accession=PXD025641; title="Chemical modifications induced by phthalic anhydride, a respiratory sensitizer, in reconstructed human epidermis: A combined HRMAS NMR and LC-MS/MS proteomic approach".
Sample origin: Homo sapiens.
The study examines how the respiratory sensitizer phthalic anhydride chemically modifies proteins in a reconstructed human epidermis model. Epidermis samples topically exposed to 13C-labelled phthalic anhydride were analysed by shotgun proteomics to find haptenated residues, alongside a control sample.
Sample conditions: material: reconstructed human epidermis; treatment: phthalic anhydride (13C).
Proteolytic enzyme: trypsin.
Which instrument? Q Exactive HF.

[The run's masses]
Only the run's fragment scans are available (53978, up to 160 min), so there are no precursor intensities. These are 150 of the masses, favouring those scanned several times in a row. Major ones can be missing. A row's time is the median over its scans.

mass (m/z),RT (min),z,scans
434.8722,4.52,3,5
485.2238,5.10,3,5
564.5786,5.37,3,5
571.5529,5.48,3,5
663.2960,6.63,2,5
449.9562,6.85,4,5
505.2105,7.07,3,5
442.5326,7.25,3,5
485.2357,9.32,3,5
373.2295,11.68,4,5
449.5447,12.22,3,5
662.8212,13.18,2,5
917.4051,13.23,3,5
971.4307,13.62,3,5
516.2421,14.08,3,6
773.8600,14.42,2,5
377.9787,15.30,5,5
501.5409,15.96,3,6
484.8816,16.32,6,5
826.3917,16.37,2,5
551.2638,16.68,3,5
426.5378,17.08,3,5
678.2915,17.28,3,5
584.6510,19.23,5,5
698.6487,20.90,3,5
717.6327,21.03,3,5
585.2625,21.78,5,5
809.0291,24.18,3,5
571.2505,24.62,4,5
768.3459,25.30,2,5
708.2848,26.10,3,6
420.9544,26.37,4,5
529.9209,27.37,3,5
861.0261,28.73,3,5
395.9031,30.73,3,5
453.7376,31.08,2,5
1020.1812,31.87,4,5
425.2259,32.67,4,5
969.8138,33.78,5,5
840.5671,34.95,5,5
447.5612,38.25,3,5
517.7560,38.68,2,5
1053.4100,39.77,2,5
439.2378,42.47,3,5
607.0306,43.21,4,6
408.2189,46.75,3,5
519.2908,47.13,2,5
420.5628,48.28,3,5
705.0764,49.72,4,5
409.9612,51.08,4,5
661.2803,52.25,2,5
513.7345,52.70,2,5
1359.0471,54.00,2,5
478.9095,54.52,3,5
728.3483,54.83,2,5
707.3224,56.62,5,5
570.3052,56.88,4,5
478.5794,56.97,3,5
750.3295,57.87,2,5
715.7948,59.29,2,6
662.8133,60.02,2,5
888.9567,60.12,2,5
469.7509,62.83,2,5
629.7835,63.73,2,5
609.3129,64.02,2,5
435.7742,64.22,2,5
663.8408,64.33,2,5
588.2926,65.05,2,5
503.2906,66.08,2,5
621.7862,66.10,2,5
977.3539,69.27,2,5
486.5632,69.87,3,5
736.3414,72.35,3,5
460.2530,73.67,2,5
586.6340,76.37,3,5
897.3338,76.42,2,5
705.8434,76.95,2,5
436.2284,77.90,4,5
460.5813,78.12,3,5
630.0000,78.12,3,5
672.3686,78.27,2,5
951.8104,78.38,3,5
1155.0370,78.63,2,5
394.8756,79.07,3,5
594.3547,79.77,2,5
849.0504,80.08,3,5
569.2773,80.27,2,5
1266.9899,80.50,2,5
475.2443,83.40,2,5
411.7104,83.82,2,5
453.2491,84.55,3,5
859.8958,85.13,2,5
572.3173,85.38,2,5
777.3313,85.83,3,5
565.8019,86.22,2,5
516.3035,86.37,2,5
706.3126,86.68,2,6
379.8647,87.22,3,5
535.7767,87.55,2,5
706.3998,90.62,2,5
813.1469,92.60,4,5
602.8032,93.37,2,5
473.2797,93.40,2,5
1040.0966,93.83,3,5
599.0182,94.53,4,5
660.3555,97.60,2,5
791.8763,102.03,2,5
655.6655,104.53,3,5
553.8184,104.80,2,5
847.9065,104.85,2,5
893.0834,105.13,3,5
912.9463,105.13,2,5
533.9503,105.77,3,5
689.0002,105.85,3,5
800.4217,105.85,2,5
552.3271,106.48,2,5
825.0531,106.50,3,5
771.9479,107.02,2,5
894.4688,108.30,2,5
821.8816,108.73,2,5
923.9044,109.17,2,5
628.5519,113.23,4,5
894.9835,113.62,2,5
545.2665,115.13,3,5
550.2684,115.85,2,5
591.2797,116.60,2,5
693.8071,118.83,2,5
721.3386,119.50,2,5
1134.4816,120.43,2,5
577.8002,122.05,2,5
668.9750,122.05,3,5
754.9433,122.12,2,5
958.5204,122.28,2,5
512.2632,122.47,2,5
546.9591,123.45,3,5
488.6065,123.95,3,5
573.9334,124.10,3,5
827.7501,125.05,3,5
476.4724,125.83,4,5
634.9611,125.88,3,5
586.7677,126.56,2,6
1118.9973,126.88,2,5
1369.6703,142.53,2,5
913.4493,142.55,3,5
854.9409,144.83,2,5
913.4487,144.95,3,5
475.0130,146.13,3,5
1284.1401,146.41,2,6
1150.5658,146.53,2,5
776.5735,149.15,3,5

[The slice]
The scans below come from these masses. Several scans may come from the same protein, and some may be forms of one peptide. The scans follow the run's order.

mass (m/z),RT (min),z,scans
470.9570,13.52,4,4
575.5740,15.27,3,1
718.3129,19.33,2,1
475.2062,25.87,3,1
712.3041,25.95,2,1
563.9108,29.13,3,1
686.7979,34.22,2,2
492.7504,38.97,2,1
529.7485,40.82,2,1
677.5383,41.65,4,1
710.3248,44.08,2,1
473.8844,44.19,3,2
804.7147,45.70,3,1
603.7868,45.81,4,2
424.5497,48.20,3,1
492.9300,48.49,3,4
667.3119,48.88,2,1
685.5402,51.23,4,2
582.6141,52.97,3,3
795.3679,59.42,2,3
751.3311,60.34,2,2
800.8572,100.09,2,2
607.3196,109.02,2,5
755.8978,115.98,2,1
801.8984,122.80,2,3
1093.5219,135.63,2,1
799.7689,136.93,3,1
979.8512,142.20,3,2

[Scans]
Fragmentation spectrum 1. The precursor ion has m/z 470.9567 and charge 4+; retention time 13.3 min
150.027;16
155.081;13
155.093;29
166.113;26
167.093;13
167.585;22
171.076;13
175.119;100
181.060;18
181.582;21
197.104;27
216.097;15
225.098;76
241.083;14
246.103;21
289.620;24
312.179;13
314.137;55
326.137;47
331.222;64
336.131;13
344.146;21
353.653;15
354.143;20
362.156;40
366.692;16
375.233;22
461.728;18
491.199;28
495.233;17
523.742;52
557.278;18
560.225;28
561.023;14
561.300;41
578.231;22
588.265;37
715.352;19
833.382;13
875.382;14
First choice: HSHESQEGPC(+57.02)GTQDRR - 99%
Peak assignments: 175.119: y_1 +R, 331.222: y_2 +R, 166.113: y_2^2, 366.692: y_6^2, 495.233: y_8^2 +PC(+57.02), 523.742: y_9^2 +G, 588.265: y_10^2 +E, 225.098: b_2 +HS, 362.156: b_3 +H, 181.582: b_3^2, 491.199: b_4 +E, 246.103: b_4^2, 578.231: b_5 +S, 289.620: b_5^2, 353.653: b_6^2 +Q, 557.278: y_4-NH3, 715.352: y_6-NH3, 875.382: y_7-NH3, 344.146: b_3-H2O, 560.225: b_5-H2O, 197.104: a_2, 155.081: internal-GP, 216.097: internal-SQ, 336.131: internal-SHE-H2O, 354.143: internal-SHE

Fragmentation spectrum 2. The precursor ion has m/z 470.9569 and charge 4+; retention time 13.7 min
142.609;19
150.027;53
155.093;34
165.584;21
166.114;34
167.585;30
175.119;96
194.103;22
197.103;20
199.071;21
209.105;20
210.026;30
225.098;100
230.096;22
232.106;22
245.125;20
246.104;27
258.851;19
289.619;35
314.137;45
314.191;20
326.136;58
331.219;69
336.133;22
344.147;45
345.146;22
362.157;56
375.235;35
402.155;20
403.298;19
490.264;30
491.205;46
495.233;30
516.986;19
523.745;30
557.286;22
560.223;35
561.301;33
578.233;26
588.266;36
The same precursor as scan 1 and at about the same time. Shared peaks include scan 1's b_5, b_5^2, y_1, y_2, y_2^2, y_8^2, y_9^2 and y_10^2.
First choice: HSHESQEGPC(+57.02)GTQDRR - 99%
Peak assignments: 175.119: y_1 +R, 331.219: y_2 +R, 166.114: y_2^2, 495.233: y_8^2, 523.745: y_9^2 +G, 588.266: y_10^2 +E, 225.098: b_2 +HS, 362.157: b_3 +H, 491.205: b_4 +E, 246.104: b_4^2, 578.233: b_5 +S, 289.619: b_5^2, 314.191: y_2-NH3, 557.286: y_4-NH3, 344.147: b_3-H2O, 560.223: b_5-H2O, 197.103: a_2

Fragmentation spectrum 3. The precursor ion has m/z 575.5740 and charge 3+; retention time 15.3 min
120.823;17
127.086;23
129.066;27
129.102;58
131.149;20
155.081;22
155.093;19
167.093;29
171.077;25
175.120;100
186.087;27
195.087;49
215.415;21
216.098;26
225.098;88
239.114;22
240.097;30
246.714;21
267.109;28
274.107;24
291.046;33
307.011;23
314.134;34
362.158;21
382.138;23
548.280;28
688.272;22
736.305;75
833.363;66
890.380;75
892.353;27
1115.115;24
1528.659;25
Compared with scan 1, the neutral mass is about 156.10 Da lighter. The peaks in common include that scan's b_2, b_3 and y_1.
First choice: HSHESQEGPC(+57.02)GTQDR - 90%
Peak assignments: 175.120: y_1 +R, 736.305: y_6, 833.363: y_7 +P, 890.380: y_8 +G, 225.098: b_2 +HS, 362.158: b_3 +H, 892.353: b_8, 127.086: internal-GP-CO, 155.081: internal-GP, 216.098: internal-SQ, 239.114: internal-HE-CO, 267.109: internal-HE

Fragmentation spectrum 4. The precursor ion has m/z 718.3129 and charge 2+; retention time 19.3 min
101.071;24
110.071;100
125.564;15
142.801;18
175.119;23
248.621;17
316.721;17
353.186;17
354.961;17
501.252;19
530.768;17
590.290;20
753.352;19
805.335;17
First choice: QDQSSHYGQTER - 90%
Peak assignments: 175.119: y_1 +R, 590.290: y_5, 753.352: y_6 +Y, 101.071: a_1, 110.071: imm. H

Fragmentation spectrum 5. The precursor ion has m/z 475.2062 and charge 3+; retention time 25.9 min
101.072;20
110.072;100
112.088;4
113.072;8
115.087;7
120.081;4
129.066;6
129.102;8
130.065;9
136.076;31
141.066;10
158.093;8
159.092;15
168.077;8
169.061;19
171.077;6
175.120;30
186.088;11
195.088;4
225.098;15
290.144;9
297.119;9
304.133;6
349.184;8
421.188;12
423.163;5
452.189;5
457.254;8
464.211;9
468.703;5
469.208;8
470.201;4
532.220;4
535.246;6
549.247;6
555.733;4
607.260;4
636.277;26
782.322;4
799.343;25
First choice: QGQSSHYSQMDR - 99%
Peak assignments: 175.120: y_1 +R, 290.144: y_2 +D, 421.188: y_3 +M, 549.247: y_4 +Q, 636.277: y_5 +S, 799.343: y_6 +Y, 468.703: y_7^2 +H, 555.733: y_9^2 +SS, 186.088: b_2 +QG, 532.220: y_4-NH3, 782.322: y_6-NH3, 168.077: b_2-H2O, 169.061: b_2-NH3, 297.119: b_3-NH3, 470.201: b_5-H2O, 607.260: b_6-H2O, 304.133: b_6-H2O^2, 101.072: a_1, 158.093: a_2, 469.208: precursor-H2O^3, 225.098: internal-SH, 110.072: imm. H, 112.088: imm. R-NH3, 136.076: imm. Y

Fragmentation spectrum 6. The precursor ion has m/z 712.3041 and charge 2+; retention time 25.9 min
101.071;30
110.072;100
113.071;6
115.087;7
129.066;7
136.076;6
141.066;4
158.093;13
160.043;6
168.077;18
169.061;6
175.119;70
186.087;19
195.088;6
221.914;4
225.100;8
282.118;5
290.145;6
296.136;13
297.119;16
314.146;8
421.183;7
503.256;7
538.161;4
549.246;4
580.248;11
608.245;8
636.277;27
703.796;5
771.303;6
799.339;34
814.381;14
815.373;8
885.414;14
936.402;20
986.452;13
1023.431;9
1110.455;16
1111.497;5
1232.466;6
Same neutral mass as scan 5, at another charge and at about the same time. The peaks in common include that scan's b_2, y_1, y_2, y_3, y_4, y_5 and y_6.
First choice: QGQSSHYSQMDR - 99%
Peak assignments: 175.119: y_1 +R, 290.145: y_2 +D, 421.183: y_3 +M, 549.246: y_4 +Q, 636.277: y_5 +S, 799.339: y_6 +Y, 936.402: y_7 +H, 1023.431: y_8 +S, 1110.455: y_9 +S, 186.087: b_2 +QG, 314.146: b_3 +Q, 168.077: b_2-H2O, 169.061: b_2-NH3, 296.136: b_3-H2O, 297.119: b_3-NH3, 608.245: b_6-NH3, 771.303: b_7-NH3, 1232.466: b_11-NH3, 101.071: a_1, 158.093: a_2, 703.796: precursor-NH3^2, 225.100: internal-SH, 110.072: imm. H, 136.076: imm. Y

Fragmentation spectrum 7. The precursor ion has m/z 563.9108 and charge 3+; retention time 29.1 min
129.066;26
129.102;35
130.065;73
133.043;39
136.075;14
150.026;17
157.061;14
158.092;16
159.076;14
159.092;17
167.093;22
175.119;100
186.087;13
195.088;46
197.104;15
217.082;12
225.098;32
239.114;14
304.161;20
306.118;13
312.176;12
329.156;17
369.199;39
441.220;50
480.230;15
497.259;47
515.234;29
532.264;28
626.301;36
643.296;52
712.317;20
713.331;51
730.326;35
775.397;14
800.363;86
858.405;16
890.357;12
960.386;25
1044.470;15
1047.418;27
First choice: GRDWQSC(+57.02)SSEQGHR - 99%
Peak assignments: 175.119: y_1 +R, 312.176: y_2 +H, 369.199: y_3 +G, 497.259: y_4 +Q, 626.301: y_5 +E, 713.331: y_6 +S, 800.363: y_7 +S, 960.386: y_8 +C(+57.02), 1047.418: y_9 +S, 329.156: b_3 +GRD, 515.234: b_4 +W, 643.296: b_5 +Q, 730.326: b_6 +S, 890.357: b_7 +C(+57.02), 158.092: y_1-NH3, 480.230: y_4-NH3, 197.104: b_2-NH3, 712.317: b_6-H2O, 167.093: internal-GH-CO, 186.087: internal-QG, 195.088: internal-GH, 217.082: internal-SE, 133.043: imm. C(cam), 159.092: imm. W

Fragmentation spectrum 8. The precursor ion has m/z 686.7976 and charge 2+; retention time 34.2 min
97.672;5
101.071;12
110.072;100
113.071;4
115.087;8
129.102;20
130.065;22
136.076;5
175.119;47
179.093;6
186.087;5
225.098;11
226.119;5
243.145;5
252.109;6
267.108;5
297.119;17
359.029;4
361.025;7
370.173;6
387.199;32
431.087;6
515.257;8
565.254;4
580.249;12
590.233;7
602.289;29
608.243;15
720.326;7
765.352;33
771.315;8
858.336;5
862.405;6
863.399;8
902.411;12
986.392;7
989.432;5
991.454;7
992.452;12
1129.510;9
First choice: (-17.03)-QGQSSHYSQPDR - 99%
Peak assignments: 175.119: y_1 +R, 387.199: y_3 +PD, 515.257: y_4 +Q, 602.289: y_5 +S, 765.352: y_6 +Y, 902.411: y_7 +H, 297.119: b_3 +(-17.03)-QGQ, 608.243: b_6 +SSH, 858.336: b_8 +YS, 986.392: b_9 +Q, 370.173: y_3-NH3, 590.233: b_6-H2O, 580.249: a_6, 186.087: internal-GQ, 225.098: internal-SH, 226.119: internal-QP, 101.071: imm. Q, 110.072: imm. H, 136.076: imm. Y

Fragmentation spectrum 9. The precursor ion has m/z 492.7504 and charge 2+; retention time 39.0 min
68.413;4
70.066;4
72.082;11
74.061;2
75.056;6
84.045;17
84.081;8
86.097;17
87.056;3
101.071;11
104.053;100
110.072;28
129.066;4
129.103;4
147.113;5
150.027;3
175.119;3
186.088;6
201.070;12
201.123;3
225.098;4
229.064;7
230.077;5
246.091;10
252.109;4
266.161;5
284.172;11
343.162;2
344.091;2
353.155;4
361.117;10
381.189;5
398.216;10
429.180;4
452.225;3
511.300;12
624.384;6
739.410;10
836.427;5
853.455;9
First choice: MNDILNHK - 99%
Peak assignments: 147.113: y_1 +K, 284.172: y_2 +H, 398.216: y_3 +N, 511.300: y_4 +L, 624.384: y_5 +I, 739.410: y_6 +D, 853.455: y_7 +N, 246.091: b_2 +MN, 361.117: b_3 +D, 129.103: y_1-H2O, 266.161: y_2-H2O, 381.189: y_3-NH3, 836.427: y_7-NH3, 229.064: b_2-NH3, 344.091: b_3-NH3, 230.077: internal-ND, 252.109: internal-NH, 343.162: internal-NDI, 84.081: imm. K-NH3, 86.097: imm. L/I, 87.056: imm. N, 104.053: imm. M, 110.072: imm. H

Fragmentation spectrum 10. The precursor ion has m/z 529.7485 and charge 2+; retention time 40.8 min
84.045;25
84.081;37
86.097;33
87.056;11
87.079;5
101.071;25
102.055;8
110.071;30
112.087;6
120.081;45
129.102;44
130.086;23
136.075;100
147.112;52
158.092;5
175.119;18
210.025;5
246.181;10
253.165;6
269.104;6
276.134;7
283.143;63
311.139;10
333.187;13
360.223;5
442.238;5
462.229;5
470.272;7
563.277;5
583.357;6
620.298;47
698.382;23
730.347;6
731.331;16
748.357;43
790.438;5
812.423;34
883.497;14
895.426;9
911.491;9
First choice: YFQGTEGTR - 99%
Peak assignments: 175.119: y_1 +R, 333.187: y_3 +GT, 462.229: y_4 +E, 563.277: y_5 +T, 620.298: y_6 +G, 748.357: y_7 +Q, 895.426: y_8 +F, 311.139: b_2 +YF, 158.092: y_1-NH3, 730.347: y_7-H2O, 731.331: y_7-NH3, 283.143: a_2, 276.134: internal-FQ, 84.045: imm. E-H2O, 101.071: imm. Q, 102.055: imm. E, 112.087: imm. R-NH3, 120.081: imm. F, 136.075: imm. Y

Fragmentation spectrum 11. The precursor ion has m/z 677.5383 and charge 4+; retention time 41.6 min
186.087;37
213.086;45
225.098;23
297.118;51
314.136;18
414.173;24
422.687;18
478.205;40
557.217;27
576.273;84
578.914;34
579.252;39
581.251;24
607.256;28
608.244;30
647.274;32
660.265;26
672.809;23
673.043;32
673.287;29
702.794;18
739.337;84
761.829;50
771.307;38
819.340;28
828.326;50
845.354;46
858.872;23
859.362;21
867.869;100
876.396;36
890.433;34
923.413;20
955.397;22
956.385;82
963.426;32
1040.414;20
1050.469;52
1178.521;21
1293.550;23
First choice: QGQSSHYGQPDTQDQSSHYGQTDR - 99%
Peak assignments: 576.273: y_5, 739.337: y_6 +Y, 876.396: y_7 +H, 963.426: y_8 +S, 1050.469: y_9 +S, 1178.521: y_10 +Q, 1293.550: y_11 +D, 647.274: y_11^2, 761.829: y_13^2 +TQ, 819.340: y_14^2 +D, 867.869: y_15^2 +P, 578.914: y_15^3, 186.087: b_2 +QG, 845.354: b_8, 859.362: y_7-NH3, 581.251: y_10-NH3^2, 702.794: y_12-NH3^2, 858.872: y_15-H2O^2, 297.118: b_3-NH3, 607.256: b_6-H2O, 608.244: b_6-NH3, 771.307: b_7-NH3, 828.326: b_8-NH3, 414.173: b_8-H2O^2, 955.397: b_9-H2O, 956.385: b_9-NH3, 478.205: b_9-H2O^2, 673.043: precursor-H2O^4, 673.287: precursor-NH3^4, 213.086: internal-PD, 225.098: internal-SH, 314.136: internal-PDT, 557.217: internal-PDTQD, 579.252: y_15^3 isotope

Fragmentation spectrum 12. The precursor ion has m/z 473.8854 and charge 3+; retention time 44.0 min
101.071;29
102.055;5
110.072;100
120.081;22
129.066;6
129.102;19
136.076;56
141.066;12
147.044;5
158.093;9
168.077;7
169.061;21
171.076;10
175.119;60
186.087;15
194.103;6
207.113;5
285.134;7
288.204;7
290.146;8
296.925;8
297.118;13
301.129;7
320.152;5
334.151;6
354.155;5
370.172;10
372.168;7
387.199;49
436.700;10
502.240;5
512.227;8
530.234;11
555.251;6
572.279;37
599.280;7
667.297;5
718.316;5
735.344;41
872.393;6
First choice: QGQSFHYGQPDR - 99%
Peak assignments: 175.119: y_1 +R, 290.146: y_2 +D, 387.199: y_3 +P, 194.103: y_3^2, 572.279: y_5 +GQ, 735.344: y_6 +Y, 872.393: y_7 +H, 436.700: y_7^2, 186.087: b_2 +QG, 370.172: y_3-NH3, 555.251: y_5-NH3, 718.316: y_6-NH3, 168.077: b_2-H2O, 169.061: b_2-NH3, 297.118: b_3-NH3, 530.234: b_5-H2O, 667.297: b_6-H2O, 334.151: b_6-H2O^2, 101.071: a_1, 158.093: a_2, 285.134: internal-FH, 301.129: internal-HY, 354.155: internal-SFH-H2O, 372.168: internal-SFH, 110.072: imm. H, 120.081: imm. F, 136.076: imm. Y

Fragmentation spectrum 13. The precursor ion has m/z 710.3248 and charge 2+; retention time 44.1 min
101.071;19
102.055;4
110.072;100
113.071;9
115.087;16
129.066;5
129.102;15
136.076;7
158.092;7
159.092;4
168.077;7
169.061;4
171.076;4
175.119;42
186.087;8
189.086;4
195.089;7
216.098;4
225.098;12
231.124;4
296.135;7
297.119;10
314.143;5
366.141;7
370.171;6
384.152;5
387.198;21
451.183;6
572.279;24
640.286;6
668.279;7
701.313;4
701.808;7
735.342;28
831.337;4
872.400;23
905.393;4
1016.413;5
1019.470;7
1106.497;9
Same neutral mass as scan 12, in a different charge state and at about the same time. The peaks in common include that scan's b_2, y_1, y_3, y_5, y_6 and y_7.
First choice: QGQSFHYGQPDR - 99%
Peak assignments: 175.119: y_1 +R, 387.198: y_3 +PD, 572.279: y_5 +GQ, 735.342: y_6 +Y, 872.400: y_7 +H, 1019.470: y_8 +F, 1106.497: y_9 +S, 186.087: b_2 +QG, 314.143: b_3 +Q, 905.393: b_8, 370.171: y_3-NH3, 168.077: b_2-H2O, 169.061: b_2-NH3, 296.135: b_3-H2O, 297.119: b_3-NH3, 384.152: b_4-NH3, 668.279: b_6-NH3, 831.337: b_7-NH3, 1016.413: b_9-NH3, 101.071: a_1, 158.092: a_2, 701.313: precursor-H2O^2, 701.808: precursor-NH3^2, 216.098: internal-QS, 110.072: imm. H, 136.076: imm. Y

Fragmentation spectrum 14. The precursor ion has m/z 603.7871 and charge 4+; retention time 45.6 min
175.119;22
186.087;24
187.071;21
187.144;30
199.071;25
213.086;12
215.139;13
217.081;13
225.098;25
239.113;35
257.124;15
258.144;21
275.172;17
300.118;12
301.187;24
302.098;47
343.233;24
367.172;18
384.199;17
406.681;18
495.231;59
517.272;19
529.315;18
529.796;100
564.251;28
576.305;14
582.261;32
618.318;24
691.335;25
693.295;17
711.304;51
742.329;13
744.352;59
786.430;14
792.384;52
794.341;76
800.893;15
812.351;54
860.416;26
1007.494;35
First choice: HTQQSETLGQASHFNQTNQQK - 99%
Peak assignments: 275.172: y_2 +QK, 517.272: y_4 +NQ, 618.318: y_5 +T, 860.416: y_7 +NQ, 1007.494: y_8 +F, 744.352: y_13^2, 800.893: y_14^2 +L, 239.113: b_2 +HT, 367.172: b_3 +Q, 495.231: b_4 +Q, 582.261: b_5 +S, 711.304: b_6 +E, 812.351: b_7 +T, 406.681: b_7^2, 258.144: y_2-NH3, 792.384: y_14-NH3^2, 564.251: b_5-H2O, 693.295: b_6-H2O, 794.341: b_7-H2O, 186.087: internal-GQ, 187.144: internal-TL-CO, 199.071: internal-SE-H2O, 215.139: internal-TL, 217.081: internal-SE, 225.098: internal-SH, 257.124: internal-QQ

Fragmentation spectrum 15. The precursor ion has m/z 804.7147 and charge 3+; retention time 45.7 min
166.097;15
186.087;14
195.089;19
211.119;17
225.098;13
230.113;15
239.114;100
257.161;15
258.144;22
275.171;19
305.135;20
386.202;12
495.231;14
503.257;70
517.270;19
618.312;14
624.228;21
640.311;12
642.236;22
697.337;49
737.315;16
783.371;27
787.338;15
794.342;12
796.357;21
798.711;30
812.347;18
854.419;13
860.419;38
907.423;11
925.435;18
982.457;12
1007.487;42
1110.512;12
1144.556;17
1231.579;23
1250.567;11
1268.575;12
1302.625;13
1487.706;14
The same neutral mass as scan 14, at another charge and at about the same time. Recurring here: that scan's b_2, b_4, b_7, y_2, y_4, y_5, y_7 and y_8.
First choice: HTQQSETLGQASHFNQTNQQK - 99%
Peak assignments: 275.171: y_2 +QK, 517.270: y_4 +NQ, 618.312: y_5 +T, 860.419: y_7 +NQ, 1007.487: y_8 +F, 1144.556: y_9 +H, 1231.579: y_10 +S, 1302.625: y_11 +A, 1487.706: y_13 +GQ, 239.114: b_2 +HT, 495.231: b_4 +QQ, 812.347: b_7 +SET, 925.435: b_8 +L, 982.457: b_9 +G, 1110.512: b_10 +Q, 1268.575: b_12 +AS, 257.161: y_2-H2O, 258.144: y_2-NH3, 386.202: y_3-NH3, 794.342: b_7-H2O, 907.423: b_8-H2O, 1250.567: b_12-H2O, 211.119: a_2, 798.711: precursor-H2O^3, 186.087: internal-GQ, 225.098: internal-SH, 230.113: internal-TQ

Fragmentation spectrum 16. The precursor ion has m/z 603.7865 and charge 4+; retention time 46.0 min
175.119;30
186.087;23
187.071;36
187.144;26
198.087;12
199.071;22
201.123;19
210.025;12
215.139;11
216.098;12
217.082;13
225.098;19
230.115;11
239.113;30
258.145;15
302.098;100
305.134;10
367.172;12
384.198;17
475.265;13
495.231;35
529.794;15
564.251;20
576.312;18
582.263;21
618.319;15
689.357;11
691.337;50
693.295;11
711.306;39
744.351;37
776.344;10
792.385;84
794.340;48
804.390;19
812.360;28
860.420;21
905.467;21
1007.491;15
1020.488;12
The same precursor as scan 14 and at about the same time. The peaks in common include that scan's b_4, b_5, b_6, b_7, y_5, y_7, y_8 and y_13^2.
First choice: HTQQSETLGQASHFNQTNQQK - 99%
Peak assignments: 618.319: y_5, 860.420: y_7 +NQ, 1007.491: y_8 +F, 744.351: y_13^2, 239.113: b_2 +HT, 367.172: b_3 +Q, 495.231: b_4 +Q, 582.263: b_5 +S, 711.306: b_6 +E, 812.360: b_7 +T, 258.145: y_2-NH3, 792.385: y_14-NH3^2, 564.251: b_5-H2O, 693.295: b_6-H2O, 794.340: b_7-H2O, 186.087: internal-GQ, 187.144: internal-TL-CO, 198.087: internal-QS-H2O, 199.071: internal-SE-H2O, 215.139: internal-TL, 216.098: internal-QS, 217.082: internal-SE, 225.098: internal-SH, 230.115: internal-TQ

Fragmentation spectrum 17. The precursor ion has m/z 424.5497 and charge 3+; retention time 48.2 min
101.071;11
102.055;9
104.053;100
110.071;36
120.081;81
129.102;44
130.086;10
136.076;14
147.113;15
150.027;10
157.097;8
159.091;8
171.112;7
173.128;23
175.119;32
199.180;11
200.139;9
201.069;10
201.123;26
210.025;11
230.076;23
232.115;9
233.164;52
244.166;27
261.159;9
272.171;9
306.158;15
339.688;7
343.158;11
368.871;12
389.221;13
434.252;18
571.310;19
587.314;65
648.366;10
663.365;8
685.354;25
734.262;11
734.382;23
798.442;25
Compared with scan 9, the neutral mass is about 287.14 Da heavier. Shifted by that mass: scan 9's y_1 to 434.252 (y_3 here), y_2 to 571.310 (y_4 here), y_3 to 685.354 (y_5 here), y_4 to 798.442 (y_6 here).
First choice: MNDILNHKMR - 99%
Peak assignments: 175.119: y_1 +R, 306.158: y_2 +M, 434.252: y_3 +K, 571.310: y_4 +H, 685.354: y_5 +N, 798.442: y_6 +L, 343.158: internal-NDI, 104.053: imm. M, 110.071: imm. H

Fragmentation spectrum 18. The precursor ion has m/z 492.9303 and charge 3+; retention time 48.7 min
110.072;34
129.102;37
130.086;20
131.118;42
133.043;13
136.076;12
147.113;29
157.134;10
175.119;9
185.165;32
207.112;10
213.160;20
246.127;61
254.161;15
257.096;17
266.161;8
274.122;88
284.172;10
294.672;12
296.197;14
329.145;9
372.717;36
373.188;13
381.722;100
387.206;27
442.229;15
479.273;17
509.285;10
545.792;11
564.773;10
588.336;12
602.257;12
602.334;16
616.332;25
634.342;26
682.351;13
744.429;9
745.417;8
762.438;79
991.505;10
First choice: IC(+57.02)LVNDPRPQHK - 99%
Peak assignments: 147.113: y_1 +K, 284.172: y_2 +H, 509.285: y_4 +PQ, 762.438: y_6 +PR, 381.722: y_6^2, 991.505: y_8 +ND, 545.792: y_9^2 +V, 602.334: y_10^2 +L, 682.351: y_11^2 +C(+57.02), 274.122: b_2 +IC(+57.02), 387.206: b_3 +L, 129.102: y_1-H2O, 130.086: y_1-NH3, 266.161: y_2-H2O, 745.417: y_6-NH3, 246.127: a_2, 185.165: internal-LV-CO, 213.160: internal-LV, 254.161: internal-PR, 329.145: internal-VND, 373.188: internal-C(+57.02)LV, 442.229: internal-LVND, 479.273: internal-PRPQ, 616.332: internal-PRPQH, 110.072: imm. H, 133.043: imm. C(cam)

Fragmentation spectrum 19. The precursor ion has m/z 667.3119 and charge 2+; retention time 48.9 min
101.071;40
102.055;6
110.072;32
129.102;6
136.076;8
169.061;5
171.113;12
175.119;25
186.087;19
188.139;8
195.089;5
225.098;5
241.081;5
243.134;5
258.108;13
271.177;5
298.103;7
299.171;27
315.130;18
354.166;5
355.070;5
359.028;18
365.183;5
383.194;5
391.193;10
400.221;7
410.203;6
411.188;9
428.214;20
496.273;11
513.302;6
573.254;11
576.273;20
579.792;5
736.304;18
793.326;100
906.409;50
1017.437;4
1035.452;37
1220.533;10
First choice: LGQELGC(+57.02)GQTDR - 99%
Peak assignments: 175.119: y_1 +R, 391.193: y_3 +TD, 576.273: y_5 +GQ, 736.304: y_6 +C(+57.02), 793.326: y_7 +G, 906.409: y_8 +L, 1035.452: y_9 +E, 1220.533: y_11 +GQ, 171.113: b_2 +LG, 299.171: b_3 +Q, 428.214: b_4 +E, 1017.437: y_9-H2O, 573.254: y_10-H2O^2, 410.203: b_4-H2O, 411.188: b_4-NH3, 271.177: a_3, 400.221: a_4, 186.087: internal-GQ, 243.134: internal-EL, 258.108: internal-QE, 315.130: internal-GQE, 101.071: imm. Q, 102.055: imm. E

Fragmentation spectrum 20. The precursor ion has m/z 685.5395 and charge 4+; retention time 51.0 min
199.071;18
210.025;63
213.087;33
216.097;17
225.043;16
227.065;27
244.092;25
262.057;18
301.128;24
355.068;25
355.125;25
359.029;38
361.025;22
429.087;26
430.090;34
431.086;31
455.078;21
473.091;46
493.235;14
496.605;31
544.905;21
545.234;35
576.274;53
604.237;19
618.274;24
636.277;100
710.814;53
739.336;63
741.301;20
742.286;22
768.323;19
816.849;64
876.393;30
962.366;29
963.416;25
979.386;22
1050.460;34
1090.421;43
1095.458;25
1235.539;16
First choice: QDQSYHYGQPDGQGQSSHYGQTDR - 90%
Peak assignments: 576.274: y_5, 739.336: y_6 +Y, 876.393: y_7 +H, 963.416: y_8 +S, 1050.460: y_9 +S, 1235.539: y_11 +GQ, 618.274: y_11^2, 710.814: y_13^2 +GQ, 768.323: y_14^2 +D, 816.849: y_15^2 +P, 544.905: y_15^3, 244.092: b_2 +QD, 979.386: b_8, 227.065: b_2-NH3, 355.125: b_3-NH3, 604.237: b_5-H2O, 741.301: b_6-H2O, 742.286: b_6-NH3, 962.366: b_8-NH3, 1090.421: b_9-NH3, 216.097: a_2, 213.087: internal-PD, 301.128: internal-YH

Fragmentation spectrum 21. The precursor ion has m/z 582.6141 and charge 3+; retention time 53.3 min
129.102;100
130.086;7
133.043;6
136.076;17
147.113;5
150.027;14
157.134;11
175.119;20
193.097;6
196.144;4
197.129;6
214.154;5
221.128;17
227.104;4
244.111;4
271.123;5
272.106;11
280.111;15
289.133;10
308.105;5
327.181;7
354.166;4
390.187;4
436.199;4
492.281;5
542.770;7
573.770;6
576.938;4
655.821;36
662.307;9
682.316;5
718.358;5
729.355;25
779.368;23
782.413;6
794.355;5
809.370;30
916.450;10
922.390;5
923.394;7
First choice: KC(+57.02)FPESYTTEATRR - 90%
Peak assignments: 175.119: y_1 +R, 542.770: y_9^2, 655.821: y_11^2 +PE, 729.355: y_12^2 +F, 809.370: y_13^2 +C(+57.02), 289.133: b_2 +KC(+57.02), 436.199: b_3 +F, 271.123: b_2-H2O, 272.106: b_2-NH3, 576.938: precursor-NH3^3, 133.043: imm. C(cam), 136.076: imm. Y

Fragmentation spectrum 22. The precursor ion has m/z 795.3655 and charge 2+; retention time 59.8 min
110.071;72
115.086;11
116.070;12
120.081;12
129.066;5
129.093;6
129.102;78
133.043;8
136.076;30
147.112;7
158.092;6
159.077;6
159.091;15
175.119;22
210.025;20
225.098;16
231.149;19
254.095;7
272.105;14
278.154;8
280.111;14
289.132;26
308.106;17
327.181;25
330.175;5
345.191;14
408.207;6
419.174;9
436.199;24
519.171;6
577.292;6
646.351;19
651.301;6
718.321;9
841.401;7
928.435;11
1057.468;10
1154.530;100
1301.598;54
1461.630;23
Against scan 21, this peptide measures about 156.10 Da lighter. Shared peaks include that scan's b_2, b_3 and y_1. Moved by the same mass, divided by the ion's charge: that scan's y_12^2 to 651.301 (y_11^2 here).
First choice: KC(+57.02)FPESYTTEATR - 99%
Peak assignments: 175.119: y_1 +R, 577.292: y_5, 841.401: y_7 +YT, 928.435: y_8 +S, 1057.468: y_9 +E, 1154.530: y_10 +P, 1301.598: y_11 +F, 651.301: y_11^2, 1461.630: y_12 +C(+57.02), 289.132: b_2 +KC(+57.02), 436.199: b_3 +F, 158.092: y_1-NH3, 330.175: y_3-NH3, 272.105: b_2-NH3, 419.174: b_3-NH3, 408.207: a_3, 280.111: internal-C(+57.02)F-CO, 308.106: internal-C(+57.02)F, 120.081: imm. F, 133.043: imm. C(cam), 136.076: imm. Y

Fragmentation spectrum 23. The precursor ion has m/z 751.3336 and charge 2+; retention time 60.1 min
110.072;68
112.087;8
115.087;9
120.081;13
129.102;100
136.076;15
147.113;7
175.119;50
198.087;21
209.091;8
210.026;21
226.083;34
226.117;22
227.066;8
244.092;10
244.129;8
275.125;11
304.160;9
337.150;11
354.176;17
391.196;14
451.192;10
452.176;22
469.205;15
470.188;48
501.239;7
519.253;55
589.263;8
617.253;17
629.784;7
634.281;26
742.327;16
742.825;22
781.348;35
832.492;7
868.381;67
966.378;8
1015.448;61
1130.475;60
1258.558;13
First choice: QDKDFSFDQSER - 99%
Peak assignments: 175.119: y_1 +R, 304.160: y_2 +E, 391.196: y_3 +S, 519.253: y_4 +Q, 781.348: y_6 +FD, 1015.448: y_8 +FS, 1130.475: y_9 +D, 1258.558: y_10 +K, 629.784: y_10^2, 244.092: b_2 +QD, 634.281: b_5 +KDF, 868.381: b_7 +SF, 501.239: y_4-H2O, 226.083: b_2-H2O, 227.066: b_2-NH3, 354.176: b_3-H2O, 469.205: b_4-H2O, 470.188: b_4-NH3, 617.253: b_5-NH3, 966.378: b_8-NH3, 742.327: precursor-H2O^2, 742.825: precursor-NH3^2, 244.129: internal-DK, 112.087: imm. R-NH3, 120.081: imm. F

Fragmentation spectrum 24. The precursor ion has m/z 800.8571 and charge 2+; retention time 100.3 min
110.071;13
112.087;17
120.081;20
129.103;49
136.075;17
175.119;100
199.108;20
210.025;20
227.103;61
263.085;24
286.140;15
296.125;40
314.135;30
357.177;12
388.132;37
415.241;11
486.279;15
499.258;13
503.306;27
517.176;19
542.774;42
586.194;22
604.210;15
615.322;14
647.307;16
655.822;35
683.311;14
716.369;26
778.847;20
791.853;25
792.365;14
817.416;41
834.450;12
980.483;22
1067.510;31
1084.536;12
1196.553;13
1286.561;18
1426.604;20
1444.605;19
Against scan 21, this peptide measures about 145.12 Da lighter. The peaks in common include that scan's y_1, y_9^2 and y_11^2.
First choice: C(+39.99)FPESYTTEATRR - 75% / something unlisted - 25%
Peak assignments: 175.119: y_1 +R, 503.306: y_4 +ATR, 834.450: y_7 +TTE, 499.258: y_8^2 +Y, 1084.536: y_9 +S, 542.774: y_9^2, 655.822: y_11^2 +PE, 388.132: b_3 +C(+39.99)FP, 517.176: b_4 +E, 604.210: b_5 +S, 1426.604: b_12, 415.241: y_3-NH3, 486.279: y_4-NH3, 615.322: y_5-NH3, 716.369: y_6-NH3, 817.416: y_7-NH3, 980.483: y_8-NH3, 1067.510: y_9-NH3, 1196.553: y_10-NH3, 647.307: y_11-NH3^2, 586.194: b_5-H2O, 263.085: a_2, 791.853: precursor-H2O^2, 199.108: internal-PE-CO, 227.103: internal-PE, 296.125: internal-PES-H2O, 314.135: internal-PES, 112.087: imm. R-NH3, 120.081: imm. F, 136.075: imm. Y

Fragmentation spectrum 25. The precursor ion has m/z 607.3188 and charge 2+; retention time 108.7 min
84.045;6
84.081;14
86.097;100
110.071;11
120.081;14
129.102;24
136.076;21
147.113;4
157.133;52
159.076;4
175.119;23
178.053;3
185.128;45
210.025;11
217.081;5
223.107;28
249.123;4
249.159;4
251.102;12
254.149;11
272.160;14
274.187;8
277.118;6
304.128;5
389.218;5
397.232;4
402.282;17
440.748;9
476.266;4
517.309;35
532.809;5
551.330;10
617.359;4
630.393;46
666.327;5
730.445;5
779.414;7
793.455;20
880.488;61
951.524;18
First choice: LAGATHYPLDR - 40% / something unlisted - 60%
Peak assignments: 175.119: y_1 +R, 185.128: b_2 +LA, 157.133: a_2, 86.097: imm. L/I, 110.071: imm. H, 136.076: imm. Y

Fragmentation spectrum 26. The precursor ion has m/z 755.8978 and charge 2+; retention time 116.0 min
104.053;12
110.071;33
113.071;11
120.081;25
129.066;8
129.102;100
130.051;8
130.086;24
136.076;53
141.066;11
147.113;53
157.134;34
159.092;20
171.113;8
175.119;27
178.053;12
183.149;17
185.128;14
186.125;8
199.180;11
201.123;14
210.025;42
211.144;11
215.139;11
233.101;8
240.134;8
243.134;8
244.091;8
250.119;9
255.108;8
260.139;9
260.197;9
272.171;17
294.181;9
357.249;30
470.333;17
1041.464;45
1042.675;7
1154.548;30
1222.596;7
First choice: DEWLRPEDLPIK - 85% / something unlisted - 15%
Peak assignments: 147.113: y_1 +K, 260.197: y_2 +I, 357.249: y_3 +P, 470.333: y_4 +L, 1041.464: b_8, 1154.548: b_9 +L, 129.102: y_1-H2O, 130.086: y_1-NH3, 159.092: imm. W

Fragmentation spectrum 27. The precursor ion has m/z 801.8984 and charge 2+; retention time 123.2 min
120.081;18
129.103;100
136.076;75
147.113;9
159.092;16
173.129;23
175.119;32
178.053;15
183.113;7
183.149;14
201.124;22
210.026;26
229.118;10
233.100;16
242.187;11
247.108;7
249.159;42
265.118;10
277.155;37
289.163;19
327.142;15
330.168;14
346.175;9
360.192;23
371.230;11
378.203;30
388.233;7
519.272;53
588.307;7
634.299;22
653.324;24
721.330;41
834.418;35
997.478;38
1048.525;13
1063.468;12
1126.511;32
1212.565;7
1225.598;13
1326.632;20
First choice: LYTVEYLSN(+0.98)MVGGR - 99%
Peak assignments: 175.119: y_1 +R, 289.163: y_3 +GG, 388.233: y_4 +V, 519.272: y_5 +M, 634.299: y_6 +N(+0.98), 721.330: y_7 +S, 834.418: y_8 +L, 997.478: y_9 +Y, 1126.511: y_10 +E, 1225.598: y_11 +V, 1326.632: y_12 +T, 277.155: b_2 +LY, 378.203: b_3 +T, 360.192: b_3-H2O, 588.307: b_5-H2O, 249.159: a_2, 173.129: internal-TV-CO, 183.113: internal-TV-H2O, 201.124: internal-TV, 229.118: internal-VE, 247.108: internal-YT-H2O, 265.118: internal-YT, 330.168: internal-TVE, 136.076: imm. Y

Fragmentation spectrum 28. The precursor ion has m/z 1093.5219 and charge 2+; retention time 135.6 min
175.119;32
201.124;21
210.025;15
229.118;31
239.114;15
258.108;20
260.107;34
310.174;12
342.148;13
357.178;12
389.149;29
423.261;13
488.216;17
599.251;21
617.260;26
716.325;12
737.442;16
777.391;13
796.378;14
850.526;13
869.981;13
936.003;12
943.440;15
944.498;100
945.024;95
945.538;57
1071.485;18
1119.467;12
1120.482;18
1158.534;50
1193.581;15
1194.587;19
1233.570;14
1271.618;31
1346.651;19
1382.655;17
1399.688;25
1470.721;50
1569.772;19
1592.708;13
First choice: EVMQEVAQLSQFDEELYK - 99%
Peak assignments: 310.174: y_2 +YK, 423.261: y_3 +L, 796.378: y_6 +DEE, 943.440: y_7 +F, 1071.485: y_8 +Q, 1158.534: y_9 +S, 1271.618: y_10 +L, 1399.688: y_11 +Q, 1470.721: y_12 +A, 1569.772: y_13 +V, 229.118: b_2 +EV, 488.216: b_4 +MQ, 617.260: b_5 +E, 716.325: b_6 +V, 1382.655: y_11-NH3, 342.148: b_3-H2O, 599.251: b_5-H2O, 201.124: a_2, 258.108: internal-QE, 260.107: internal-MQ, 357.178: internal-QEV, 389.149: internal-MQE

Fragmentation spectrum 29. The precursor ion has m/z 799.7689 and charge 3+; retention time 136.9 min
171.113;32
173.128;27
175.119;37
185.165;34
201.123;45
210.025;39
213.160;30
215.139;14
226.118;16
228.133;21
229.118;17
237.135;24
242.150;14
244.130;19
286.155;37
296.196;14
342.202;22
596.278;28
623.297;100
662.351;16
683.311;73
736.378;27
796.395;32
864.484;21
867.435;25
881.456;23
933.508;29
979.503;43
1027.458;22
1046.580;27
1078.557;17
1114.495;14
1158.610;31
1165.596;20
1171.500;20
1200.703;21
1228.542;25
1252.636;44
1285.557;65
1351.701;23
First choice: AVTDKFLSAIVSSVDKIPYGMR - 99%
Peak assignments: 175.119: y_1 +R, 623.297: y_5, 736.378: y_6 +I, 864.484: y_7 +K, 979.503: y_8 +D, 1165.596: y_10 +SV, 1252.636: y_11 +S, 1351.701: y_12 +V, 171.113: b_2 +AV, 662.351: b_6, 933.508: b_9 +LSA, 1046.580: b_10 +I

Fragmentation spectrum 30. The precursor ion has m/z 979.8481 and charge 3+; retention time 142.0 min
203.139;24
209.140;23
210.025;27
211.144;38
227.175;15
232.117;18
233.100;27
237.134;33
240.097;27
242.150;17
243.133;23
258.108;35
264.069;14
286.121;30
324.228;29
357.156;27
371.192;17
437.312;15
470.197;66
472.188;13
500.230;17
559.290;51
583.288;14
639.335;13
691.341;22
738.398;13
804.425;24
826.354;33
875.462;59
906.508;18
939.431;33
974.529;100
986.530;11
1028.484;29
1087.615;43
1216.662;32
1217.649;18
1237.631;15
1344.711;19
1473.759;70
First choice: HVPEEVLAVLEQEPIILPAWDPMGALA - 99%
Peak assignments: 203.139: y_2 +LA, 559.290: y_6, 1028.484: y_10, 237.134: b_2 +HV, 232.117: b_4^2 +PE, 691.341: b_6 +EV, 804.425: b_7 +L, 875.462: b_8 +A, 974.529: b_9 +V, 1087.615: b_10 +L, 1216.662: b_11 +E, 1344.711: b_12 +Q, 1473.759: b_13 +E, 209.140: a_2, 211.144: internal-PI, 227.175: internal-II, 240.097: internal-EQ-H2O, 242.150: internal-GAL, 243.133: internal-LE, 258.108: internal-EQ, 286.121: internal-PMG, 324.228: internal-PII, 357.156: internal-PMGA, 371.192: internal-LEQ, 437.312: internal-PIIL, 639.335: internal-PEEVLA

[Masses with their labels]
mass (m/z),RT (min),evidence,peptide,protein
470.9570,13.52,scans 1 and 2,HSHESQEGPC(+57.02)GTQDRR,RPTN
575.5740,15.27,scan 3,HSHESQEGPC(+57.02)GTQDR,RPTN
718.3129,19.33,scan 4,QDQSSHYGQTER,RPTN
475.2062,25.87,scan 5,QGQSSHYSQMDR,RPTN
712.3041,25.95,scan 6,QGQSSHYSQMDR,RPTN
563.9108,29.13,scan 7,GRDWQSC(+57.02)SSEQGHR,RPTN
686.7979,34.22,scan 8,(-17.03)-QGQSSHYSQPDR,RPTN
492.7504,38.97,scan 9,MNDILNHK,BLMH
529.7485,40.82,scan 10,YFQGTEGTR,RPTN
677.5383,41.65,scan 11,QGQSSHYGQPDTQDQSSHYGQTDR,RPTN
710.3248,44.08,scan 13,QGQSFHYGQPDR,RPTN
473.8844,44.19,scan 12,QGQSFHYGQPDR,RPTN
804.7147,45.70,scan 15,HTQQSETLGQASHFNQTNQQK,RPTN
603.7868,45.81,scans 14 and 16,HTQQSETLGQASHFNQTNQQK,RPTN
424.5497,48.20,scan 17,MNDILNHKMR,BLMH
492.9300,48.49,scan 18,IC(+57.02)LVNDPRPQHK,BLMH
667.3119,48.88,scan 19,LGQELGC(+57.02)GQTDR,RPTN
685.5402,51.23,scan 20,QDQSYHYGQPDGQGQSSHYGQTDR,RPTN
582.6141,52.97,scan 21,KC(+57.02)FPESYTTEATRR,BLMH
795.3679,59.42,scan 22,KC(+57.02)FPESYTTEATR,BLMH
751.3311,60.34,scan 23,QDKDFSFDQSER,RPTN
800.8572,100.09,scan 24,C(+39.99)FPESYTTEATRR (uncertain),"BLMH, if the peptide is right"
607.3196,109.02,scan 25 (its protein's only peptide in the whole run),LAGATHYPLDR (only a guess),"B3GALT4, if the peptide is right (rests on one peptide)"
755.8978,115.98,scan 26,DEWLRPEDLPIK,SARS1
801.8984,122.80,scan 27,LYTVEYLSN(+0.98)MVGGR,BLMH
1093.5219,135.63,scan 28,EVMQEVAQLSQFDEELYK,SARS1
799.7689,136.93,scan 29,AVTDKFLSAIVSSVDKIPYGMR,IQGAP1
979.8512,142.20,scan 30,HVPEEVLAVLEQEPIILPAWDPMGALA,BLMH

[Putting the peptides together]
- Scans 1, 2, 3, 4, 5, 6, 7, 8, 10, 11, 12, 13, 14, 15, 16, 19, 20 and 23: 13 peptides of Repetin (RPTN, Q6XPR3). These scans cover residues 188-199, 246-266, 277-288, 325-336, 373-420, 493-528, 597-605, 676-689 and 717-732 of its 784 residues.
- Scans 9, 17, 18, 21, 22, 27 and 30: 7 peptides of Bleomycin hydrolase (BLMH, Q13867). These scans cover residues 163-186, 268-279, 283-296 and 428-454 of its 455 residues. Scan 24 may belong here too.
- Scans 26 and 28: 2 peptides of Serine--tRNA ligase, cytoplasmic (SARS1, P49591). These scans cover residues 232-249 and 282-293 of its 514 residues.